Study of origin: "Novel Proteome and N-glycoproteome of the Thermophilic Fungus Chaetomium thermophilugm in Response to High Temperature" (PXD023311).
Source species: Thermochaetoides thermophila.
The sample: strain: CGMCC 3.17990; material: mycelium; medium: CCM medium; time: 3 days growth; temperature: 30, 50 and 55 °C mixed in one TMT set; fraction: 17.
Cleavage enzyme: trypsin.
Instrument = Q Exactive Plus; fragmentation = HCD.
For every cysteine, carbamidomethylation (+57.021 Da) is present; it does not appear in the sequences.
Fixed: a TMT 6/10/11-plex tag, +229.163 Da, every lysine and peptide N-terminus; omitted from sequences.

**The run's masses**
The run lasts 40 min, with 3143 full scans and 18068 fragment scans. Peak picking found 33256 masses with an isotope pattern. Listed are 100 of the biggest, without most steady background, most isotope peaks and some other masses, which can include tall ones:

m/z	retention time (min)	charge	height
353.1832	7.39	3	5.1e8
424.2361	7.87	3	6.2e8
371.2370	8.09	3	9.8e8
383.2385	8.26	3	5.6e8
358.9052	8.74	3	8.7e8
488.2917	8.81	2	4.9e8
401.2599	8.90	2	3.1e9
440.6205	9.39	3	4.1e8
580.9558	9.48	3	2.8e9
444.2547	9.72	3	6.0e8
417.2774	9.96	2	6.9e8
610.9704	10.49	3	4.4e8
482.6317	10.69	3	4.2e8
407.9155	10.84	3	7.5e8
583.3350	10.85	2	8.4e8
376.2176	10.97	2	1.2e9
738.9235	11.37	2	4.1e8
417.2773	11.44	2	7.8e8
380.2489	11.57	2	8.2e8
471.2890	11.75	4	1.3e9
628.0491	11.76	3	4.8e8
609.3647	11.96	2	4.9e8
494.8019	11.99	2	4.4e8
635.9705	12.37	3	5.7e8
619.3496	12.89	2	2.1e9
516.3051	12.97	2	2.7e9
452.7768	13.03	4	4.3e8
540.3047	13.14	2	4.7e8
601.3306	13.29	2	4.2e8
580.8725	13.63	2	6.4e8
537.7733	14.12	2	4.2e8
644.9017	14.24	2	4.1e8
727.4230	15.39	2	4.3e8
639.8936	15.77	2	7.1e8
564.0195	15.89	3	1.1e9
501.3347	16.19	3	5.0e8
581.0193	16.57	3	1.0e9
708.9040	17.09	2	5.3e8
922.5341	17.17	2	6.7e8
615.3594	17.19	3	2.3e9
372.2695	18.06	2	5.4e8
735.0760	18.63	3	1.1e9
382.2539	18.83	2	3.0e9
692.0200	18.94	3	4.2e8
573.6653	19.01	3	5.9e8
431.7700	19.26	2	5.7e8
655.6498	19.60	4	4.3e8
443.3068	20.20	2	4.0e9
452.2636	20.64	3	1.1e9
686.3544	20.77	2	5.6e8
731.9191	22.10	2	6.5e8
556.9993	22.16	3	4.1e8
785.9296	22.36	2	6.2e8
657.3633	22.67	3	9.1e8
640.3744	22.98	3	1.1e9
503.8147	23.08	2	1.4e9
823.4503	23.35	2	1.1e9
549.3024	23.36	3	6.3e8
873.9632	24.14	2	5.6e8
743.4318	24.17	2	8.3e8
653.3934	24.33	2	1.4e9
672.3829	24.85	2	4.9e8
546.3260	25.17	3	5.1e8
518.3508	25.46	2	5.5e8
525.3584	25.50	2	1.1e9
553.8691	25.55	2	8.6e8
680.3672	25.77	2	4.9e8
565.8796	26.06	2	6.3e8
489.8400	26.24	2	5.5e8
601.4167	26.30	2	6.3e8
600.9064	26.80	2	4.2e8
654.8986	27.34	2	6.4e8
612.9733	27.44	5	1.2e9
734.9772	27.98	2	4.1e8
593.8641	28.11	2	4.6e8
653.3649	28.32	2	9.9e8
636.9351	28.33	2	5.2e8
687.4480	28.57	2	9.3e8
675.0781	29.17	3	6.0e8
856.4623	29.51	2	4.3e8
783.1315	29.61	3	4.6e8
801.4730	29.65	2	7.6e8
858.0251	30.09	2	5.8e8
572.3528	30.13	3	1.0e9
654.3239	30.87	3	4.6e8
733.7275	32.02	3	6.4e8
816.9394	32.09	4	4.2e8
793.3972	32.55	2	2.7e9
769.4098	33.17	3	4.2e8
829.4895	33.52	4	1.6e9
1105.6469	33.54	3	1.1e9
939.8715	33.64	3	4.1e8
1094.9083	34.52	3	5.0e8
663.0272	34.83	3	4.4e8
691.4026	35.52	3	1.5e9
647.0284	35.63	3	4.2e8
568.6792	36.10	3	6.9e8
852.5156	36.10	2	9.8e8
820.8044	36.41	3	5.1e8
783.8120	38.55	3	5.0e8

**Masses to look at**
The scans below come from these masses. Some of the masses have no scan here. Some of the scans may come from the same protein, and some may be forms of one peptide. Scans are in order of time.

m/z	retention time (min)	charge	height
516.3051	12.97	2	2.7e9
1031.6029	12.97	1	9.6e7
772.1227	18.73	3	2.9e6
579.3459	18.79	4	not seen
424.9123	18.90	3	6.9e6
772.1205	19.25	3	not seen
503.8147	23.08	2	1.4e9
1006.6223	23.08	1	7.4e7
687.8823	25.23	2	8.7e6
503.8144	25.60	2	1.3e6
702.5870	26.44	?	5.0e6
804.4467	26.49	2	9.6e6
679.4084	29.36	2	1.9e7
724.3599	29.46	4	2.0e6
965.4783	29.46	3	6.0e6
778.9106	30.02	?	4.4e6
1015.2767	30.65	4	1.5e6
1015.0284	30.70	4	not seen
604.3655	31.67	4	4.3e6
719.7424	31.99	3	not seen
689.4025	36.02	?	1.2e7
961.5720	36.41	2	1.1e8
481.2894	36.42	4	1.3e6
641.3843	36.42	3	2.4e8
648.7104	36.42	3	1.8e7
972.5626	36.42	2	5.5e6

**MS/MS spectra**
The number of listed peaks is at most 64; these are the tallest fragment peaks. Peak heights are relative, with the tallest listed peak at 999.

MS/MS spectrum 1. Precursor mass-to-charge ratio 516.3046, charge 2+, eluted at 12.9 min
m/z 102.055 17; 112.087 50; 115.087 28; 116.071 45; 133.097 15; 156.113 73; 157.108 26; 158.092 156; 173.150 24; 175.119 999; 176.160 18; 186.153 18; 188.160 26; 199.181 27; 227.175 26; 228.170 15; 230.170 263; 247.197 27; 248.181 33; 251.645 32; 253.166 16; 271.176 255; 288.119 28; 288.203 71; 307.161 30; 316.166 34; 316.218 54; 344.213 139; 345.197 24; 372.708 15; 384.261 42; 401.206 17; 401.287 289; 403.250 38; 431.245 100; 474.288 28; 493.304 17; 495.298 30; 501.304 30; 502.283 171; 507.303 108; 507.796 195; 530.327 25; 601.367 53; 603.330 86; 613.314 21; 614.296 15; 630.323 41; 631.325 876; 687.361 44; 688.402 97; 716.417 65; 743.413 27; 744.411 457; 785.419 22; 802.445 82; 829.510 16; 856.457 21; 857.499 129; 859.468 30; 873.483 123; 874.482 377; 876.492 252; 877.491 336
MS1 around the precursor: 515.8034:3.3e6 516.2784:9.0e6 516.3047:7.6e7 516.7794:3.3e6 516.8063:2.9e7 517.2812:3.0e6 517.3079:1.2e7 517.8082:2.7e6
Peptide candidates: {"NSAEILR": "99%"}
From: Putative mitochondrial peroxiredoxin prx1 protein (CTHT_0047710, G0SAT5, Chaetomium thermophilum)
Peak identities: 102.06 imm E, 112.09 imm R-NH3, 157.11 y1-H2O, 158.09 y1-NH3, 175.12 y1, 199.18 int(IL-CO), 227.18 int(IL), 230.17 cleaved tag, 271.18 y2-NH3, 288.12 int(SAE), 288.20 y2, 316.22 a1, 344.21 b1, 384.26 y3-NH3, 401.21 int(SAEI), 401.29 y3, 403.25 a2, 431.25 b2, 474.29 a3, 502.28 b3, 507.30 parent-H2O^2, 507.80 parent-NH3^2, 530.33 y4, 601.37 y5, 603.33 a4, 613.31 b4-H2O, 614.30 b4-NH3, 631.33 b4, 688.40 y6, 716.42 a5, 744.41 b5, 857.50 b6

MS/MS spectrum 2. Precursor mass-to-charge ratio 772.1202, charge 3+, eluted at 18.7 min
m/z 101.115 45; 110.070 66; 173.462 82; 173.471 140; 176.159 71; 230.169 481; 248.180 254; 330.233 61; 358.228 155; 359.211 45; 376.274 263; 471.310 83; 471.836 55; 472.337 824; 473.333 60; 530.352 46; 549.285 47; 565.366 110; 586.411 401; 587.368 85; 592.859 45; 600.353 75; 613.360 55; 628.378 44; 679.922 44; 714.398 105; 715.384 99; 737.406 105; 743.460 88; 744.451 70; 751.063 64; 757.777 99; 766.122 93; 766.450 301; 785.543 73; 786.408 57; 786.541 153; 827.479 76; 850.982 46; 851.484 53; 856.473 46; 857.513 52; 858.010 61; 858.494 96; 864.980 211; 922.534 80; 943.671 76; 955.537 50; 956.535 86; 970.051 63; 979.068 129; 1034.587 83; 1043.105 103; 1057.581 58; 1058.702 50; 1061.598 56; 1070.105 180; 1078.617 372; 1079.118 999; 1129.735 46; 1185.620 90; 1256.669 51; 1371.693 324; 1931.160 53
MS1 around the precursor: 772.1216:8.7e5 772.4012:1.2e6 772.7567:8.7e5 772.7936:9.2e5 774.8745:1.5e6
Peptide candidates: {"QIENLQ(deam)TQADKPIK": "90%", "QIENLQTQ(deam)ADKPIK": "5%"}
These differ only in where the modification sits.
From: peptidylprolyl isomerase (CTHT_0046150, G0S9J9, Chaetomium thermophilum)
Peak identities under the best match: 230.17 cleaved tag, 330.23 a1, 358.23 b1, 376.27 y1, 471.31 b2, 472.34 y4^2, 565.37 y6^2, 586.41 y3, 600.35 b3, 679.92 y8^2, 714.40 b4, 744.45 y9^2, 766.12 parent-H2O^3, 766.45 parent-NH3^3, 827.48 b5, 856.47 b11-NH3^2, 858.01 y11^2, 864.98 b11^2, 922.53 y12^2, 943.67 y4, 956.54 b6, 970.05 b13^2, 979.07 y13^2, 1057.58 b7, 1058.70 y5, 1129.74 y6, 1185.62 b8, 1256.67 b9, 1371.69 b10

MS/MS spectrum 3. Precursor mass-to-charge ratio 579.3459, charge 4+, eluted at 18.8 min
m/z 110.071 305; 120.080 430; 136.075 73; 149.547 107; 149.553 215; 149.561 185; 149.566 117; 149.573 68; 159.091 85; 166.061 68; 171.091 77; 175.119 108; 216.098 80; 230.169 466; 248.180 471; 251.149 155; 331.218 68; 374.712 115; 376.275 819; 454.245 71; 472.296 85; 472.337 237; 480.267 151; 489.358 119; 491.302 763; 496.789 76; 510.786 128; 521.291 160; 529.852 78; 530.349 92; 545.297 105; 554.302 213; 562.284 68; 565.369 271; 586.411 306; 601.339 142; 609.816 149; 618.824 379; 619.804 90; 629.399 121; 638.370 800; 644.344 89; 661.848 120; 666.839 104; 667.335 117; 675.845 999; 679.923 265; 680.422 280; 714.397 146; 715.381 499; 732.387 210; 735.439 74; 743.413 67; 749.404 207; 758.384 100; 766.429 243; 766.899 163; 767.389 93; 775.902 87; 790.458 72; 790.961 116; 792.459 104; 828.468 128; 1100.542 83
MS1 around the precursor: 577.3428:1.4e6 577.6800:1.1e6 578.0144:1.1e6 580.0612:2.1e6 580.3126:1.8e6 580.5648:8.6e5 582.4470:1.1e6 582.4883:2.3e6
The same neutral mass as scan 2, at another charge and at about the same time. A modification may sit on another residue here, which would move the fragments between the two sites. Shared peaks include that scan's y1, y3, y4^2, y6^2 and y8^2.
Peptide candidates: {"Q(deam)IENLQTQADKPIK": "99%"}
From: peptidylprolyl isomerase (CTHT_0046150, G0S9J9, Chaetomium thermophilum)
Peak identities: 230.17 cleaved tag, 331.22 a1, 376.28 y1, 472.30 b2, 472.34 y4^2, 489.36 y2, 529.85 y5^2, 530.35 y5^2+i, 565.37 y6^2, 586.41 y3, 601.34 b3, 629.40 y7^2, 679.92 y8^2, 680.42 y8^2+i, 715.38 b4, 735.44 y9-NH3^2, 828.47 b5

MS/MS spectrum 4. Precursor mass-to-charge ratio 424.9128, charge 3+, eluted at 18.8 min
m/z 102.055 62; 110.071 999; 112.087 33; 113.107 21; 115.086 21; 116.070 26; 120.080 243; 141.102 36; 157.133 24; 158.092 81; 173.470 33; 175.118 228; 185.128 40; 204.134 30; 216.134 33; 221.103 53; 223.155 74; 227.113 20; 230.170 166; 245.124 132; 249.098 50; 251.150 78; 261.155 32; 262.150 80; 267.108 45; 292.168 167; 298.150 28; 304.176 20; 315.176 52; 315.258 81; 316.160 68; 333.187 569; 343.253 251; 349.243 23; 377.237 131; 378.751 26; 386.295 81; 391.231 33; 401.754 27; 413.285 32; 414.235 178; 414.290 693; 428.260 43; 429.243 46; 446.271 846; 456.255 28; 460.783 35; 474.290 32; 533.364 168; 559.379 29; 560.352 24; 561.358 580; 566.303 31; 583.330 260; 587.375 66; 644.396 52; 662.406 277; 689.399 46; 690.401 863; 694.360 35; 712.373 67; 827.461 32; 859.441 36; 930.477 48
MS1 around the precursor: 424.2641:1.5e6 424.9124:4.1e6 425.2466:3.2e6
Peptide candidates: {"LAFEHLASR": "99%"}
From: N(6)-L-threonylcarbamoyladenine synthase (CTHT_0059790, G0SEV0, Chaetomium thermophilum)
Peak identities: 102.06 imm E, 110.07 imm H, 112.09 imm R-NH3, 120.08 imm F, 157.13 int(LA-CO), 158.09 y1-NH3, 175.12 y1, 185.13 int(LA), 223.16 int(HL-CO), 230.17 cleaved tag, 245.12 y2-NH3, 249.10 int(EH-H2O), 251.15 int(HL), 262.15 y2, 267.11 int(EH), 292.17 y5^2, 315.18 y3-H2O, 315.26 a1, 316.16 y3-NH3, 333.19 y3, 343.25 b1, 386.30 a2, 414.24 b5^2, 414.29 b2, 428.26 y4-H2O, 429.24 y4-NH3, 446.27 y4, 533.36 a3, 561.36 b3, 566.30 y5-NH3, 583.33 y5, 662.41 a4, 690.40 b4, 694.36 y6-H2O, 712.37 y6, 827.46 b5, 859.44 y7, 930.48 y8

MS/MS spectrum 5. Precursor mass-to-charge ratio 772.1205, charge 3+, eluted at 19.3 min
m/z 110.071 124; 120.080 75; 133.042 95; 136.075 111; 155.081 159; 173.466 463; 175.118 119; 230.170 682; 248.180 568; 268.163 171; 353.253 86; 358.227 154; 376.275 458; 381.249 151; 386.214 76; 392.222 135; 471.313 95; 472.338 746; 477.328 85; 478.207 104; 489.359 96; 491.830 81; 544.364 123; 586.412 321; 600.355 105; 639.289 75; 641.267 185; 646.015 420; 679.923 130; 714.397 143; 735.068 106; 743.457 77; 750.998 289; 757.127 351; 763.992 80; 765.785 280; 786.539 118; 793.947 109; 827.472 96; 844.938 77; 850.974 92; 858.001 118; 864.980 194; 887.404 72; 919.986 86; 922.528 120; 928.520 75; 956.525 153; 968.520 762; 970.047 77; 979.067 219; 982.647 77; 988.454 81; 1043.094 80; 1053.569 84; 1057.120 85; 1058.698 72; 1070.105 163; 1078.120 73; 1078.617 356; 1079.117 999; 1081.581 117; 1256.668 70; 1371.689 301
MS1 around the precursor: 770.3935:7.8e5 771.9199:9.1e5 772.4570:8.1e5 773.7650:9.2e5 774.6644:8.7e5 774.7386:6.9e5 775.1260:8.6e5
The same precursor as scan 2. Shared peaks include that scan's y1, y3, y4^2, y5, y8^2, y11^2, y12^2 and y13^2.
Peptide candidates: {"QIENLQ(deam)TQADKPIK": "98%"}
From: peptidylprolyl isomerase (CTHT_0046150, G0S9J9, Chaetomium thermophilum)
Peak identities: 230.17 cleaved tag, 358.23 b1, 376.28 y1, 471.31 b2, 472.34 y4^2, 489.36 y2, 586.41 y3, 600.36 b3, 679.92 y8^2, 714.40 b4, 827.47 b5, 858.00 y11^2, 864.98 b11^2, 922.53 y12^2, 956.53 b6, 970.05 b13^2, 979.07 y13^2, 1058.70 y5, 1256.67 b9, 1371.69 b10

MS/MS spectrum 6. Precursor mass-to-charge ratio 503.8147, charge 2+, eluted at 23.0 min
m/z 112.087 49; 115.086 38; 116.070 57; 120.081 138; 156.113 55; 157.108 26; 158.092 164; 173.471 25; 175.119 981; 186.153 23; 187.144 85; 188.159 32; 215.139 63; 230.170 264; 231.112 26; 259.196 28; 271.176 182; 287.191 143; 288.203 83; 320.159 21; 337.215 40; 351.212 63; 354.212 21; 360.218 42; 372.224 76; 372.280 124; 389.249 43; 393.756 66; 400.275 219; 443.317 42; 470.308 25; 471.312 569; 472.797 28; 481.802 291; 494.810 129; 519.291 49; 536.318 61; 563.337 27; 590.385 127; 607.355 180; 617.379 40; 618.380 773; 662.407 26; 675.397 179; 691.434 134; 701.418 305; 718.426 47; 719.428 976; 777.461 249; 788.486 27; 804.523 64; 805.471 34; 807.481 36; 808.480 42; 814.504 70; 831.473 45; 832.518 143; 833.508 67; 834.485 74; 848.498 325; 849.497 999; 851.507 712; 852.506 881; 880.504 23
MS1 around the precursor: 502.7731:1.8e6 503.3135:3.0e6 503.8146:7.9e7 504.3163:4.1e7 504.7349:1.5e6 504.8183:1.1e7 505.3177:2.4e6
Peptide candidates: {"GIAFTIR": "99%"}
From: Putative mitochondrial peroxiredoxin prx1 protein (CTHT_0047710, G0SAT5, Chaetomium thermophilum)
Peak identities: 112.09 imm R-NH3, 120.08 imm F, 157.11 y1-H2O, 158.09 y1-NH3, 175.12 y1, 187.14 int(TI-CO), 215.14 int(TI), 230.17 cleaved tag, 259.20 a1, 271.18 y2-NH3, 287.19 b1, 288.20 y2, 320.16 int(AFT), 372.22 y3-NH3, 372.28 a2, 389.25 y3, 400.28 b2, 443.32 a3, 471.31 b3, 494.81 parent-H2O^2, 519.29 y4-NH3, 536.32 y4, 590.39 a4, 607.36 y5, 618.38 b4, 691.43 a5, 701.42 b5-H2O, 719.43 b5, 814.50 b6-H2O, 832.52 b6

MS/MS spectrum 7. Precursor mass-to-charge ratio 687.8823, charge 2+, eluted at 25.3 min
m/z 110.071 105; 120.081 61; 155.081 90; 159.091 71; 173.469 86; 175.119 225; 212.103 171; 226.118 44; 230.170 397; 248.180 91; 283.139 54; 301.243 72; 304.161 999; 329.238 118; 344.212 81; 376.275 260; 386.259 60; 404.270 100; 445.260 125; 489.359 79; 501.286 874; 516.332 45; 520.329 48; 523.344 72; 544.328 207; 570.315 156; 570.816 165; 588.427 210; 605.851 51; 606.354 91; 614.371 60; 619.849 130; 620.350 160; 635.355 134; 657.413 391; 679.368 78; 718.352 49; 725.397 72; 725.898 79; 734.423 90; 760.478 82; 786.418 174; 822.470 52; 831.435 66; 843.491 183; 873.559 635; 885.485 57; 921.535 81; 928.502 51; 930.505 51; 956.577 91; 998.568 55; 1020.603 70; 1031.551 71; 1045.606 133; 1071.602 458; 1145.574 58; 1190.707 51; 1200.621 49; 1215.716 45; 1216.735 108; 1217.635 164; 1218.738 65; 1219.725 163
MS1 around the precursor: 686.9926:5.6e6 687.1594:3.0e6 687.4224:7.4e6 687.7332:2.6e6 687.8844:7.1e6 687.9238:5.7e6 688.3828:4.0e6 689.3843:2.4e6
Peptide candidates: {"NTVLWIDER": "99%"}
From: Nitrilase-like protein (CTHT_0045700, G0S9F5, Chaetomium thermophilum)
Peak identities: 159.09 imm W, 175.12 y1, 230.17 cleaved tag, 304.16 y2, 344.21 b1, 445.26 b2, 516.33 a3, 544.33 b3, 657.41 b4, 679.37 parent-NH3^2, 718.35 y5, 831.44 y6, 843.49 b5, 930.51 y7, 956.58 b6, 1031.55 y8, 1071.60 b7

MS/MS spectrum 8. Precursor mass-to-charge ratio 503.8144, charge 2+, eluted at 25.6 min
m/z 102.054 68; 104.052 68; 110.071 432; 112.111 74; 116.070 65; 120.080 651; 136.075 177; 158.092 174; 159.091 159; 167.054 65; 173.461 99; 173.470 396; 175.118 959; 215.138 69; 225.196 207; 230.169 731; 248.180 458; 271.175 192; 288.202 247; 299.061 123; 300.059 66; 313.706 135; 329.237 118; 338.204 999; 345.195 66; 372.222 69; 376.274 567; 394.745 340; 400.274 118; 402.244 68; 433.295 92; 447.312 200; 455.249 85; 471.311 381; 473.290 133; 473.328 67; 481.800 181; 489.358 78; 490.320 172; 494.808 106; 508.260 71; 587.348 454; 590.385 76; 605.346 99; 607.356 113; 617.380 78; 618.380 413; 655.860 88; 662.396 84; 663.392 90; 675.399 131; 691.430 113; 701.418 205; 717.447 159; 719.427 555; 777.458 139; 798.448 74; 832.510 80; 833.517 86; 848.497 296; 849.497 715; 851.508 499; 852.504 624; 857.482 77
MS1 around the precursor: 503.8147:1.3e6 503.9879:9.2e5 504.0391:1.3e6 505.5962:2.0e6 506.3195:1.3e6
Same precursor as scan 6, but 3 min later. The peaks in common include scan 6's b2, b3, b4, b5, b6, y1, y2 and y5.
Peptide candidates: {"GIAFTIR": "95%"}
From: Putative mitochondrial peroxiredoxin prx1 protein (CTHT_0047710, G0SAT5, Chaetomium thermophilum)
Peak identities: 120.08 imm F, 158.09 y1-NH3, 175.12 y1, 230.17 cleaved tag, 271.18 y2-NH3, 288.20 y2, 372.22 y3-NH3, 400.27 b2, 471.31 b3, 494.81 parent-H2O^2, 590.39 a4, 607.36 y5, 618.38 b4, 691.43 a5, 701.42 b5-H2O, 719.43 b5, 832.51 b6, 833.52 b6+i

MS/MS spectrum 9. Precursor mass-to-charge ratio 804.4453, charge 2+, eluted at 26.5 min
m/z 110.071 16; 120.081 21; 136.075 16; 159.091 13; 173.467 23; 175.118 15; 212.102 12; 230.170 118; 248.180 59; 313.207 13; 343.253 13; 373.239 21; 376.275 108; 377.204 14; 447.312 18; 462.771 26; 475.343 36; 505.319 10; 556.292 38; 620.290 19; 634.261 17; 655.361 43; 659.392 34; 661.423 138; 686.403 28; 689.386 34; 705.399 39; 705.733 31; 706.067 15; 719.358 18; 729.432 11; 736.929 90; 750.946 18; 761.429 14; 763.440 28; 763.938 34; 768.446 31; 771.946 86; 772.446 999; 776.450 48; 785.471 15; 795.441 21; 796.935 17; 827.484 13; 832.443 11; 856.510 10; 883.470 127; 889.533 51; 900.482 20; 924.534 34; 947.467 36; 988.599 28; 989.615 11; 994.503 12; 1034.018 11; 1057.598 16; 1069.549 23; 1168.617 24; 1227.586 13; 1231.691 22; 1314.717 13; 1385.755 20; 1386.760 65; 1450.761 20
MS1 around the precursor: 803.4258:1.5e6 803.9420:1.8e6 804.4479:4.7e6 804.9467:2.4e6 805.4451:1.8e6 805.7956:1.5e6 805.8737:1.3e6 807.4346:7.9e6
Peptide candidates: {"M(ox)NEVIDWVK": "99%"}
From: Probable methionine--tRNA ligase, mitochondrial (CTHT_0061510, G0SFC0, Chaetomium thermophilum)
Peak identities: 159.09 imm W, 230.17 cleaved tag, 376.28 y1, 377.20 b1, 475.34 y2, 556.29 b3-CH4SO, 620.29 b3, 655.36 b4-CH4SO, 661.42 y3, 719.36 b4, 768.45 b5-CH4SO, 772.45 parent-CH4SO^2, 776.45 y4, 795.44 parent-H2O^2, 832.44 b5, 883.47 b6-CH4SO, 889.53 y5, 947.47 b6, 988.60 y6, 1069.55 b7-CH4SO, 1168.62 b8-CH4SO, 1231.69 y8

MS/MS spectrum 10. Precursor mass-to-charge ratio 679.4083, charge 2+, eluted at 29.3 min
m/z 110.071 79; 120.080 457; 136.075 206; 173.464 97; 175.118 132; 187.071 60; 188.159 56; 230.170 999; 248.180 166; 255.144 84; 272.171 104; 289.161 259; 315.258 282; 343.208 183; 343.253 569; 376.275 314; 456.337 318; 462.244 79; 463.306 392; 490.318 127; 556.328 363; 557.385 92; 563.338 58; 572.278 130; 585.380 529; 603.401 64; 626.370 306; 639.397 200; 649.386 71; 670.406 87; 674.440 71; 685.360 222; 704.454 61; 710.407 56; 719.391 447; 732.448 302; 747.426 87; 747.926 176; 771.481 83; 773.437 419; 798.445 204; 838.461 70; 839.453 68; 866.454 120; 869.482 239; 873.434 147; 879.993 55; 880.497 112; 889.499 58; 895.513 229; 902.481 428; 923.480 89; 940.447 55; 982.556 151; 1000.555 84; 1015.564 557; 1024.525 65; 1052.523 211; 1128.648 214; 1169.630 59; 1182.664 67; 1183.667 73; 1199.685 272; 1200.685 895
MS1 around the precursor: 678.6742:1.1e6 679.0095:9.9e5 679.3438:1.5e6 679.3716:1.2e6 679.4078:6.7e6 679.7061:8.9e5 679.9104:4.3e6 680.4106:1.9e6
Peptide candidates: {"LLEFYSK": "99%"}
From: Probable methionine--tRNA ligase, mitochondrial (CTHT_0061510, G0SFC0, Chaetomium thermophilum)
Peak identities: 120.08 imm F, 136.08 imm Y, 230.17 cleaved tag, 315.26 a1, 343.25 b1, 376.28 y1, 456.34 b2, 463.31 y2, 557.39 a3, 585.38 b3, 626.37 y3, 670.41 parent-H2O^2, 704.45 a4, 732.45 b4, 773.44 y4, 895.51 b5, 902.48 y5, 1015.56 y6

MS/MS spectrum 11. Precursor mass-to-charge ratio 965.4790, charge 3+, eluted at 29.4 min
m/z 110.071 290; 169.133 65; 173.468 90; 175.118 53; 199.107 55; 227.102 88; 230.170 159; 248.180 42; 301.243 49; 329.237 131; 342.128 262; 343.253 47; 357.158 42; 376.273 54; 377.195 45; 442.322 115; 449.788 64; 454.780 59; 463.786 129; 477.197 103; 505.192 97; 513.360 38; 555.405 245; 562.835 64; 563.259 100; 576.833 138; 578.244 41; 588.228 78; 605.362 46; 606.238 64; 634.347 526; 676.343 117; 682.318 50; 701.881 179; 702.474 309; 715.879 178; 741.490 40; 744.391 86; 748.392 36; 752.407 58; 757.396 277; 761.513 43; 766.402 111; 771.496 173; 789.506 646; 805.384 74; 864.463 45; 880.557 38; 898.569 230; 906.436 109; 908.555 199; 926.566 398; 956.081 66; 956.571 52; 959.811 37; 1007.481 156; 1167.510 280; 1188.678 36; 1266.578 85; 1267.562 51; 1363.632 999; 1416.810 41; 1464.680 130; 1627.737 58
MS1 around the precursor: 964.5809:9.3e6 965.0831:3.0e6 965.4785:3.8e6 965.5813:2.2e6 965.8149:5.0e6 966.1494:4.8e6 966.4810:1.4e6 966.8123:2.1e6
Peptide candidates: {"VILFSHPEDYTPVCTTELGEMAR": "99%"}
From: Putative mitochondrial peroxiredoxin prx1 protein (CTHT_0047710, G0SAT5, Chaetomium thermophilum)
Peak identities: 110.07 imm H, 175.12 y1, 199.11 int(TP), 227.10 int(PE), 230.17 cleaved tag, 301.24 a1, 329.24 b1, 342.13 int(PED), 357.16 int(PVC), 377.20 y3, 442.32 b2, 454.78 b6-H2O^2, 463.79 b6^2, 477.20 int(DYTP), 505.19 int(PEDY), 555.41 b3, 563.26 y5, 576.83 b8^2, 606.24 int(PEDYT), 634.35 b9^2, 676.34 y6, 682.32 y12^2, 702.47 b4, 715.88 b10^2, 757.40 b11-H2O^2, 761.51 a5, 766.40 b11^2, 771.50 b5-H2O, 789.51 b5, 805.38 y7, 864.46 b13^2, 898.57 a6, 906.44 y8, 908.56 b6-H2O, 926.57 b6, 959.81 parent-NH3^3, 1007.48 y9, 1167.51 y10, 1266.58 y11, 1363.63 y12, 1464.68 y13, 1627.74 y14

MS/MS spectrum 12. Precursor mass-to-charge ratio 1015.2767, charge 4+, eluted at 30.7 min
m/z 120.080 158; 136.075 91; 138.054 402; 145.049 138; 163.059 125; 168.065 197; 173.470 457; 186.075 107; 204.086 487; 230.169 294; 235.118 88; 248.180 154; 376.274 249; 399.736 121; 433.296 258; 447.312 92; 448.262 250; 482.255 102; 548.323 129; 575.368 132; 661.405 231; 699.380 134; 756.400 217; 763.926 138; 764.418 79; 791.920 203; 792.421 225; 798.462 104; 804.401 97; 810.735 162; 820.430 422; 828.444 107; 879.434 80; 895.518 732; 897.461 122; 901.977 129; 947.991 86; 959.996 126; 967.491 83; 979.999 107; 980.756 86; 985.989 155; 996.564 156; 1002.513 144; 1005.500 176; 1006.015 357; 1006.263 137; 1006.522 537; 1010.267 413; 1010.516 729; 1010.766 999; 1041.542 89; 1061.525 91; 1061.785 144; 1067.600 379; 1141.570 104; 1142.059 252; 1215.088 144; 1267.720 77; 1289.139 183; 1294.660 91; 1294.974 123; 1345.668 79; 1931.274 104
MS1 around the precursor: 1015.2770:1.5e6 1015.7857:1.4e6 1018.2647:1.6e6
Peptide candidates: {"HDRPFLLSMANAGPGTN(deam)GSQFFITTVATPHLDGK isolated at M+1": "90%"}
From: peptidylprolyl isomerase (CTHT_0046150, G0S9J9, Chaetomium thermophilum)
Peak identities: 120.08 imm F, 230.17 cleaved tag, 235.12 int(PH), 376.27 y1, 399.74 y5^2, 433.30 y2, 448.26 y6^2, 482.26 b2, 548.32 y3, 661.41 y4, 699.38 b10^2, 756.40 b11^2, 791.92 b12^2, 792.42 b12^2+i, 798.46 y5, 820.43 b13^2, 895.52 y6, 897.46 b15^2, 947.99 b16^2, 996.56 y7, 1005.50 b17^2, 1010.52 parent-H2O^4, 1010.77 parent-NH3^4, 1067.60 y8, 1141.57 b20^2, 1215.09 b21^2, 1267.72 y10

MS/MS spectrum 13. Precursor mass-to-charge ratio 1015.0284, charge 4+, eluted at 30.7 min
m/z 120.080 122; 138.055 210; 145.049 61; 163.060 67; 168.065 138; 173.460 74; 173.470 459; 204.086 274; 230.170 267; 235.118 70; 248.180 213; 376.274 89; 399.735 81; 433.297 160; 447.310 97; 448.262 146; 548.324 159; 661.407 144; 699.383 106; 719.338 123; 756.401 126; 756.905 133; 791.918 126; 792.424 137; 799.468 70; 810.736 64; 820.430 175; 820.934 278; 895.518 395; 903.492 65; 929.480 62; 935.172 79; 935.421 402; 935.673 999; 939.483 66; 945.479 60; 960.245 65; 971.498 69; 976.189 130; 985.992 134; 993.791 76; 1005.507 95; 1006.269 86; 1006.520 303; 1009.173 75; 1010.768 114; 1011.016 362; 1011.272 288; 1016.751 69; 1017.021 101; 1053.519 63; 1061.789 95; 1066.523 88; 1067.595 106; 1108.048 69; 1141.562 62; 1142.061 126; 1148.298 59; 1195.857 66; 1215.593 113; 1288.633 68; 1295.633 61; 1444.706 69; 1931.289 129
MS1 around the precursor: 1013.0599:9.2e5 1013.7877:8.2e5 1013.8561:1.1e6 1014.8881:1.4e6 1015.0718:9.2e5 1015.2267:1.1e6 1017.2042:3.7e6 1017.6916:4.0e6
Peptide candidates: {"HDRPFLLSMANAGPGTN(deam)GSQFFITTVATPHLDGK": "90%"}
From: peptidylprolyl isomerase (CTHT_0046150, G0S9J9, Chaetomium thermophilum)
Peak identities: 120.08 imm F, 230.17 cleaved tag, 376.27 y1, 399.74 y5^2, 433.30 y2, 448.26 y6^2, 548.32 y3, 661.41 y4, 699.38 b10^2, 756.40 b11^2, 756.91 b11^2+i, 791.92 b12^2, 792.42 b12^2+i, 820.43 b13^2, 820.93 b13^2+i, 895.52 y6, 939.48 b16-NH3^2, 1005.51 b17^2, 1010.77 parent-NH3^4, 1011.02 parent-NH3^4+i, 1011.27 parent-NH3^4+2i, 1067.60 y8, 1141.56 b20^2, 1142.06 b20^2+i, 1288.63 b22^2

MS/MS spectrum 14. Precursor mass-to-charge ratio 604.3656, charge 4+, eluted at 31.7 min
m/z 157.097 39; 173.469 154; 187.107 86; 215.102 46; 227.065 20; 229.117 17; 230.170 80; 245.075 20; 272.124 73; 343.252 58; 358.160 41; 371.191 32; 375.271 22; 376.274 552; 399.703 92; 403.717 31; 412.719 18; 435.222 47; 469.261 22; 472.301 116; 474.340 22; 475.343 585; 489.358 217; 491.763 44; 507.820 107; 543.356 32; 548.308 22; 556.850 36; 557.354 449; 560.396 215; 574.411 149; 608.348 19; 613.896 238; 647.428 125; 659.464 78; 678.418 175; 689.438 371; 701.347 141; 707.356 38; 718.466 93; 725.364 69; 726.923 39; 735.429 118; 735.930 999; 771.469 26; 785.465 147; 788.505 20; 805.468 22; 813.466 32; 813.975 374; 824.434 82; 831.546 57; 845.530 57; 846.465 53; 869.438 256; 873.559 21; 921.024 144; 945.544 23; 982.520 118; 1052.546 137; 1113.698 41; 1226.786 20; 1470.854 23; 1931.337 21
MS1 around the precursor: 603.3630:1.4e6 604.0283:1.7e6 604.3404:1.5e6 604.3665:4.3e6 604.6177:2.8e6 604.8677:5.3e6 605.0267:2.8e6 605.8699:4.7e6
Peptide candidates: {"KQIDAVIEDVGVDVVK": "99%"}
From: Hmp-phosphate kinase (HMP-P kinase)-like protein (CTHT_0071360, G0SFM3, Chaetomium thermophilum)
Peak identities: 157.10 int(VG), 187.11 int(DV-CO), 215.10 int(DV), 227.07 int(ED-H2O), 229.12 int(ID), 230.17 cleaved tag, 245.08 int(ED), 272.12 int(DVG), 358.16 int(IED), 371.19 int(DVGV), 376.27 y1, 472.30 b4^2, 475.34 y2, 507.82 b5^2, 557.35 b6^2, 574.41 y3, 613.90 b7^2, 678.42 b8^2, 689.44 y4, 726.92 b9-H2O^2, 735.93 b9^2, 785.47 b10^2, 788.51 y5, 805.47 b11-NH3^2, 813.98 b11^2, 845.53 y6, 921.02 b13^2, 1113.70 b6, 1226.79 b7, 1470.85 b9

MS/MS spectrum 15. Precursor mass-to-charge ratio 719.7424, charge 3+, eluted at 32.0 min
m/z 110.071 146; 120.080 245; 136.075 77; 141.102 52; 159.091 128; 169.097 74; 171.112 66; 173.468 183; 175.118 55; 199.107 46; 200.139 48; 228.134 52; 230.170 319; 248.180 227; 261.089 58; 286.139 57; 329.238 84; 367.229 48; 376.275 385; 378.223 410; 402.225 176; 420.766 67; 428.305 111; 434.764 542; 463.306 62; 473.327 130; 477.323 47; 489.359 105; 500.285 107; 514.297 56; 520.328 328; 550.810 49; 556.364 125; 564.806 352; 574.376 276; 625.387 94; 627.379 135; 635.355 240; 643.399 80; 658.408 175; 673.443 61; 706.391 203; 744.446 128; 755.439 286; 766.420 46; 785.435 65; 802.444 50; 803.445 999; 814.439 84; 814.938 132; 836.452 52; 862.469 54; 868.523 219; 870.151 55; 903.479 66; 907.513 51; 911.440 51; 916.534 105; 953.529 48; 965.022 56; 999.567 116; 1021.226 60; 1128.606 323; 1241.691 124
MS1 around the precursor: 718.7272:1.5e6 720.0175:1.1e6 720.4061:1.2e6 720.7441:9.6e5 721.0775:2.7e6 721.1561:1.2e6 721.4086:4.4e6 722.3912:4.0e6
Peptide candidates: {"HFLQLMEILPADGSK": "99%"}
From: Lariat debranching enzyme C-terminal domain-containing protein (CTHT_0006420, G0RYE6, Chaetomium thermophilum)
Peak identities: 110.07 imm H, 120.08 imm F, 141.10 int(PA-CO), 169.10 int(PA), 230.17 cleaved tag, 261.09 int(ME), 367.23 b1, 376.28 y1, 378.22 b4^2, 402.23 y6^2, 434.76 b5^2, 463.31 y2, 500.29 b6^2, 514.30 b2, 520.33 y3, 564.81 b7^2, 627.38 b3, 635.36 y4, 706.39 y5, 755.44 b4, 785.44 y6-H2O, 803.45 y6, 868.52 b5, 916.53 y7, 999.57 b6, 1128.61 b7, 1241.69 b8

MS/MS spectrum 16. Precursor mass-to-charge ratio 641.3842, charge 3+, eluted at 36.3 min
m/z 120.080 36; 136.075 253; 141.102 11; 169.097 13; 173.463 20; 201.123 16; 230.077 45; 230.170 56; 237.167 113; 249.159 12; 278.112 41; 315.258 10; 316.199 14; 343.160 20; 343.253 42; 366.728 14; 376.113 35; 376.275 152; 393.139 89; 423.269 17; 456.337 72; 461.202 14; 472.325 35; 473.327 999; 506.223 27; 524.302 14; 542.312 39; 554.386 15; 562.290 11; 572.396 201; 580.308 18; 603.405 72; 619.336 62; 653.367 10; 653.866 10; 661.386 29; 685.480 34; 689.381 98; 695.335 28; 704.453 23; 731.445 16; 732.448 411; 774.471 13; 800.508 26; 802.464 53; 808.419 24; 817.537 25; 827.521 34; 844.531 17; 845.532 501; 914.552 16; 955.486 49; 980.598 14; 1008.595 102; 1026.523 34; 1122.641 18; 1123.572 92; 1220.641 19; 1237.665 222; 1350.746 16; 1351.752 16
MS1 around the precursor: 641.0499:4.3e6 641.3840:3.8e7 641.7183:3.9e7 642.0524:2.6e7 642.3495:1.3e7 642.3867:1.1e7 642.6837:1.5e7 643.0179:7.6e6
Peptide candidates: {"IIFELYNDIVPK": "99%"}
From: peptidylprolyl isomerase (CTHT_0046150, G0S9J9, Chaetomium thermophilum)
Peak identities: 120.08 imm F, 136.08 imm Y, 230.08 int(ND), 230.17 cleaved tag, 237.17 y2^2, 278.11 int(YN), 315.26 a1, 343.16 int(NDI), 343.25 b1, 376.28 y1, 393.14 int(YND), 456.34 b2, 473.33 y2, 506.22 int(LYND), 554.39 y3-H2O, 572.40 y3, 603.41 b3, 685.48 y4, 704.45 a4, 732.45 b4, 800.51 y5, 817.54 a5, 827.52 b5-H2O, 845.53 b5, 914.55 y6, 980.60 a6, 1008.60 b6, 1122.64 b7, 1220.64 b8-NH3, 1237.67 b8, 1350.75 b9, 1351.75 b9+i
Apparently also in the isolation window: GPGTFLPAFLDELYR (3+), giving 542.31 b4, 580.31 y4, 689.38 b5, 695.34 y5, 802.46 b6, 808.42 y6, 955.49 y7, 1026.52 y8, 1123.57 y9

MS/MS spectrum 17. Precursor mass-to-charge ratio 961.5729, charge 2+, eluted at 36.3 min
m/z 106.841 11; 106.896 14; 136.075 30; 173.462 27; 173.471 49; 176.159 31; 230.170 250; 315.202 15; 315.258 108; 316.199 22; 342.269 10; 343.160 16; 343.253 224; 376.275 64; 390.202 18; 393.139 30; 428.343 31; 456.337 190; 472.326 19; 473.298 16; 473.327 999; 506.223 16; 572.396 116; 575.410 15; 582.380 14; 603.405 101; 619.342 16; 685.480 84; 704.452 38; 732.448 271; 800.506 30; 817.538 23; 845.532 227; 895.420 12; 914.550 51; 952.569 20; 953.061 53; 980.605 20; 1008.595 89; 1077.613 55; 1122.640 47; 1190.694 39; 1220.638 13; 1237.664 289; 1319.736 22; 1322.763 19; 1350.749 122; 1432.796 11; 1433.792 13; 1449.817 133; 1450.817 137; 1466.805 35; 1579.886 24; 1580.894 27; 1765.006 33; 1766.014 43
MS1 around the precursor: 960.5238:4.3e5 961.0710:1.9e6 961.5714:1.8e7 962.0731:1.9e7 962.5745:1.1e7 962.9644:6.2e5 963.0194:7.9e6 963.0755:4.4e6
The same neutral mass as scan 16, in a different charge state and at about the same time. Shared peaks include scan 16's b8, b9, y1, y2, y3, y4, y5 and y6.
Peptide candidates: {"IIFELYNDIVPK": "99%"}
From: peptidylprolyl isomerase (CTHT_0046150, G0S9J9, Chaetomium thermophilum)
Peak identities: 136.08 imm Y, 230.17 cleaved tag, 315.26 a1, 343.16 int(NDI), 343.25 b1, 376.28 y1, 390.20 int(IFE), 393.14 int(YND), 428.34 a2, 456.34 b2, 473.33 y2, 506.22 int(LYND), 572.40 y3, 575.41 a3, 603.41 b3, 685.48 y4, 704.45 a4, 732.45 b4, 800.51 y5, 817.54 a5, 845.53 b5, 914.55 y6, 952.57 parent-H2O^2, 953.06 parent-NH3^2, 980.61 a6, 1008.60 b6, 1077.61 y7, 1122.64 b7, 1190.69 y8, 1220.64 b8-NH3, 1237.66 b8, 1319.74 y9, 1350.75 b9, 1432.80 b10-NH3, 1433.79 b10-NH3+i, 1449.82 b10, 1450.82 b10+i, 1466.81 y10, 1579.89 y11, 1580.89 y11+i

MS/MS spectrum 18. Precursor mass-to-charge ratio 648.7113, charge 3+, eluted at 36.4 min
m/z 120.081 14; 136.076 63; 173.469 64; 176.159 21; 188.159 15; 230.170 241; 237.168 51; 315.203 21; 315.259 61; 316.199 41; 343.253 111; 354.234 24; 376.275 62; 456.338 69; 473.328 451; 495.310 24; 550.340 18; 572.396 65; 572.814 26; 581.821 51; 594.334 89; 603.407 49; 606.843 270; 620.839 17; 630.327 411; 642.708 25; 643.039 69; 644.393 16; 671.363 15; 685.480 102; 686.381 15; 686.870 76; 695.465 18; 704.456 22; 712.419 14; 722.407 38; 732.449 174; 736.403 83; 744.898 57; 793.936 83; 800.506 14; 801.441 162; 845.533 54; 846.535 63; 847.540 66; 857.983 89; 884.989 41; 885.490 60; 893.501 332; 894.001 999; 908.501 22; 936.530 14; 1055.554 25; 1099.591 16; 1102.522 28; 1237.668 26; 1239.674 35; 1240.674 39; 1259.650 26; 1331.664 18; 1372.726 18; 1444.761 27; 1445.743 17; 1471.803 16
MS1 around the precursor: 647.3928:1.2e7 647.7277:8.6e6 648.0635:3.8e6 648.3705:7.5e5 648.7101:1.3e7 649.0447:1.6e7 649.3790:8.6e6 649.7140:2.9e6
Against scan 17, this peptide measures about 21.98 Da heavier. Shared peaks include that scan's b2, b3, b4, b5, y1, y2, y3 and y4. Moved by the same mass: scan 17's b8 to 1259.65, b9 to 1372.73, b10 to 1471.80, y6 to 936.53, y7 to 1099.59.
Peptide candidates: {"IIFELYNDIVPK plus a sodium ion in place of a proton (+21.982 Da), site not determined": "90%"}
From: peptidylprolyl isomerase (CTHT_0046150, G0S9J9, Chaetomium thermophilum)
Peak identities: 120.08 imm F, 136.08 imm Y, 230.17 cleaved tag, 237.17 y2^2, 315.26 a1, 343.25 b1, 376.28 y1, 456.34 b2, 473.33 y2, 572.40 y3, 603.41 b3, 606.84 y8^2, 642.71 parent-H2O^3, 643.04 parent-NH3^3, 671.36 y9^2, 685.48 y4, 704.46 a4, 732.45 b4, 744.90 y10^2, 801.44 y11^2, 845.53 b5, 936.53 y6, 1099.59 y7, 1259.65 b8, 1372.73 b9, 1471.80 b10

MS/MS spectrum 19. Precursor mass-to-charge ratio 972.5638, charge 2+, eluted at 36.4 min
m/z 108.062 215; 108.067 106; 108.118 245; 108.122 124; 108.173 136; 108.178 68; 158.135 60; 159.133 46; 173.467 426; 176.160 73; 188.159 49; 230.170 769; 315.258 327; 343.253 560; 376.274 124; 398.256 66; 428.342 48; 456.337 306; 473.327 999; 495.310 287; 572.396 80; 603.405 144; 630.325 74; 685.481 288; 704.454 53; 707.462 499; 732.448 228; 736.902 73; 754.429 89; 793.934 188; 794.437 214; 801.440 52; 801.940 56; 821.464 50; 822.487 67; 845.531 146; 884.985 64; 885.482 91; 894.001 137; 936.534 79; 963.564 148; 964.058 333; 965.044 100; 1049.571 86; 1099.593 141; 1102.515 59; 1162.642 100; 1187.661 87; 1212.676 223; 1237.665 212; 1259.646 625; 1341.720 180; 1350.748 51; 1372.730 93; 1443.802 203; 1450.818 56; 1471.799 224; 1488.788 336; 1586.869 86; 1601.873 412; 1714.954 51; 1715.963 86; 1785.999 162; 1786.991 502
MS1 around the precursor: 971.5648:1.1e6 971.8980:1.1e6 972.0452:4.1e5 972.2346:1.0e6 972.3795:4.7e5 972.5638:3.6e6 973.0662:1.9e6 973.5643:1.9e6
The same neutral mass as scan 18, in a different charge state and at about the same time. The peaks in common include that scan's b10, y1, y2, y3, y4, y6, y7 and y11^2.
Peptide candidates: {"IIFELYNDIVPK + a sodium ion in place of a proton (+21.982 Da) (site open)": "90%"}
From: peptidylprolyl isomerase (CTHT_0046150, G0S9J9, Chaetomium thermophilum)
Peak identities: 230.17 cleaved tag, 315.26 a1, 343.25 b1, 376.27 y1, 428.34 a2, 456.34 b2, 473.33 y2, 572.40 y3, 603.41 b3, 685.48 y4, 704.45 a4, 732.45 b4, 801.44 y11^2, 801.94 y11^2+i, 822.49 y5, 845.53 b5, 936.53 y6, 963.56 parent-H2O^2, 964.06 parent-NH3^2, 1099.59 y7, 1212.68 y8, 1259.65 b8, 1341.72 y9, 1372.73 b9, 1443.80 a10, 1471.80 b10, 1488.79 y10, 1601.87 y11

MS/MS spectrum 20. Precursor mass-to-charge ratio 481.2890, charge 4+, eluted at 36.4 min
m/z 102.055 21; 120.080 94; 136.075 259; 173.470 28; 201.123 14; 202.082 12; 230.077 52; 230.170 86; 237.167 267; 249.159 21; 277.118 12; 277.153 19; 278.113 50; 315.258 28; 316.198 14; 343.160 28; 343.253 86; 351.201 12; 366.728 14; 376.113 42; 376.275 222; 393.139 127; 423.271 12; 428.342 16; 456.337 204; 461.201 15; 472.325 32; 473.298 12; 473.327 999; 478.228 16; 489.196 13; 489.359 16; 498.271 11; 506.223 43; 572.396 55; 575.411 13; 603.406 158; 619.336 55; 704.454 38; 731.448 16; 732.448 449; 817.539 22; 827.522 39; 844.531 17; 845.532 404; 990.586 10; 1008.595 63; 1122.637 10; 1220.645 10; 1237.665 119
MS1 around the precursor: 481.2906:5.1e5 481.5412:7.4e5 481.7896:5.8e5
Same neutral mass as scan 16, at another charge and at about the same time. Recurring here: scan 16's b5, b6, b7, b8, y1, y2, y2^2 and y3.
Peptide candidates: {"IIFELYNDIVPK": "99%"}
From: peptidylprolyl isomerase (CTHT_0046150, G0S9J9, Chaetomium thermophilum)
Peak identities: 102.06 imm E, 120.08 imm F, 136.08 imm Y, 202.08 int(ND-CO), 230.08 int(ND), 230.17 cleaved tag, 237.17 y2^2, 249.16 int(LY-CO), 277.12 int(FE), 277.15 int(LY), 278.11 int(YN), 315.26 a1, 343.16 int(NDI), 343.25 b1, 376.28 y1, 393.14 int(YND), 428.34 a2, 456.34 b2, 473.33 y2, 506.22 int(LYND), 572.40 y3, 575.41 a3, 603.41 b3, 704.45 a4, 732.45 b4, 817.54 a5, 827.52 b5-H2O, 845.53 b5, 990.59 b6-H2O, 1008.60 b6, 1122.64 b7, 1220.65 b8-NH3, 1237.67 b8

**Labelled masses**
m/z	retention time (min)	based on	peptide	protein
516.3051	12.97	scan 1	NSAEILR	Putative mitochondrial peroxiredoxin prx1 protein (G0SAT5)
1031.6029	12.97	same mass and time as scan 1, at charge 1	NSAEILR	Putative mitochondrial peroxiredoxin prx1 protein (G0SAT5)
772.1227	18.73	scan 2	QIENLQ(deam)TQADKPIK (site uncertain)	peptidylprolyl isomerase (G0S9J9)
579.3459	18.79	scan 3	Q(deam)IENLQTQADKPIK	peptidylprolyl isomerase (G0S9J9)
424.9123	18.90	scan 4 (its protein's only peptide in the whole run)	LAFEHLASR	N(6)-L-threonylcarbamoyladenine synthase (G0SEV0) (rests on one peptide)
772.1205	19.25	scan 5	QIENLQ(deam)TQADKPIK	peptidylprolyl isomerase (G0S9J9)
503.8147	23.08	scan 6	GIAFTIR	Putative mitochondrial peroxiredoxin prx1 protein (G0SAT5)
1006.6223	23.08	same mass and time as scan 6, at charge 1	GIAFTIR	Putative mitochondrial peroxiredoxin prx1 protein (G0SAT5)
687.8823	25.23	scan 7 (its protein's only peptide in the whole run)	NTVLWIDER	Nitrilase-like protein (G0S9F5) (rests on one peptide)
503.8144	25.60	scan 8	GIAFTIR	Putative mitochondrial peroxiredoxin prx1 protein (G0SAT5)
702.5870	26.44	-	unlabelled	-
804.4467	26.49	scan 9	M(ox)NEVIDWVK	Probable methionine--tRNA ligase, mitochondrial (G0SFC0)
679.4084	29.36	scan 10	LLEFYSK	Probable methionine--tRNA ligase, mitochondrial (G0SFC0)
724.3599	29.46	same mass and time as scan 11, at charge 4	VILFSHPEDYTPVCTTELGEMAR	Putative mitochondrial peroxiredoxin prx1 protein (G0SAT5)
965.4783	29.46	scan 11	VILFSHPEDYTPVCTTELGEMAR	Putative mitochondrial peroxiredoxin prx1 protein (G0SAT5)
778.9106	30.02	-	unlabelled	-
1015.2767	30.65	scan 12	HDRPFLLSMANAGPGTN(deam)GSQFFITTVATPHLDGK isolated at M+1	peptidylprolyl isomerase (G0S9J9)
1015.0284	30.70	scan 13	HDRPFLLSMANAGPGTN(deam)GSQFFITTVATPHLDGK	peptidylprolyl isomerase (G0S9J9)
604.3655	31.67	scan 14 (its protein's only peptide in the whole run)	KQIDAVIEDVGVDVVK	Hmp-phosphate kinase (HMP-P kinase)-like protein (G0SFM3) (rests on one peptide)
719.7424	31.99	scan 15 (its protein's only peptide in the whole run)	HFLQLMEILPADGSK	Lariat debranching enzyme C-terminal domain-containing protein (G0RYE6) (rests on one peptide)
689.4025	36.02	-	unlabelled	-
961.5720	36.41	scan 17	IIFELYNDIVPK	peptidylprolyl isomerase (G0S9J9)
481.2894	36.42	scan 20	IIFELYNDIVPK	peptidylprolyl isomerase (G0S9J9)
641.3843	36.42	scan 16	IIFELYNDIVPK	peptidylprolyl isomerase (G0S9J9)
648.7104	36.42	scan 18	IIFELYNDIVPK with a sodium ion in place of a proton (+21.982 Da) (unlocalised)	peptidylprolyl isomerase (G0S9J9)
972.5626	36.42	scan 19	IIFELYNDIVPK with a sodium ion in place of a proton (+21.982 Da); the site is not settled	peptidylprolyl isomerase (G0S9J9)

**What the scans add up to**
- Scans 1, 6, 8 and 11: 3 peptides of Putative mitochondrial peroxiredoxin prx1 protein (CTHT_0047710, G0SAT5, Chaetomium thermophilum). These scans cover residues 39-61, 130-136 and 160-166 of its 225 residues.
- Scans 2, 3, 5, 12, 13, 16, 17, 18, 19 and 20: 3 peptides of peptidylprolyl isomerase (CTHT_0046150, G0S9J9, Chaetomium thermophilum). These scans cover residues 34-45, 113-146 and 162-175 of its 382 residues.
- Scans 9 and 10: 2 peptides of Probable methionine--tRNA ligase, mitochondrial (CTHT_0061510, G0SFC0, Chaetomium thermophilum). These scans cover residues 170-176 and 187-195 of its 556 residues.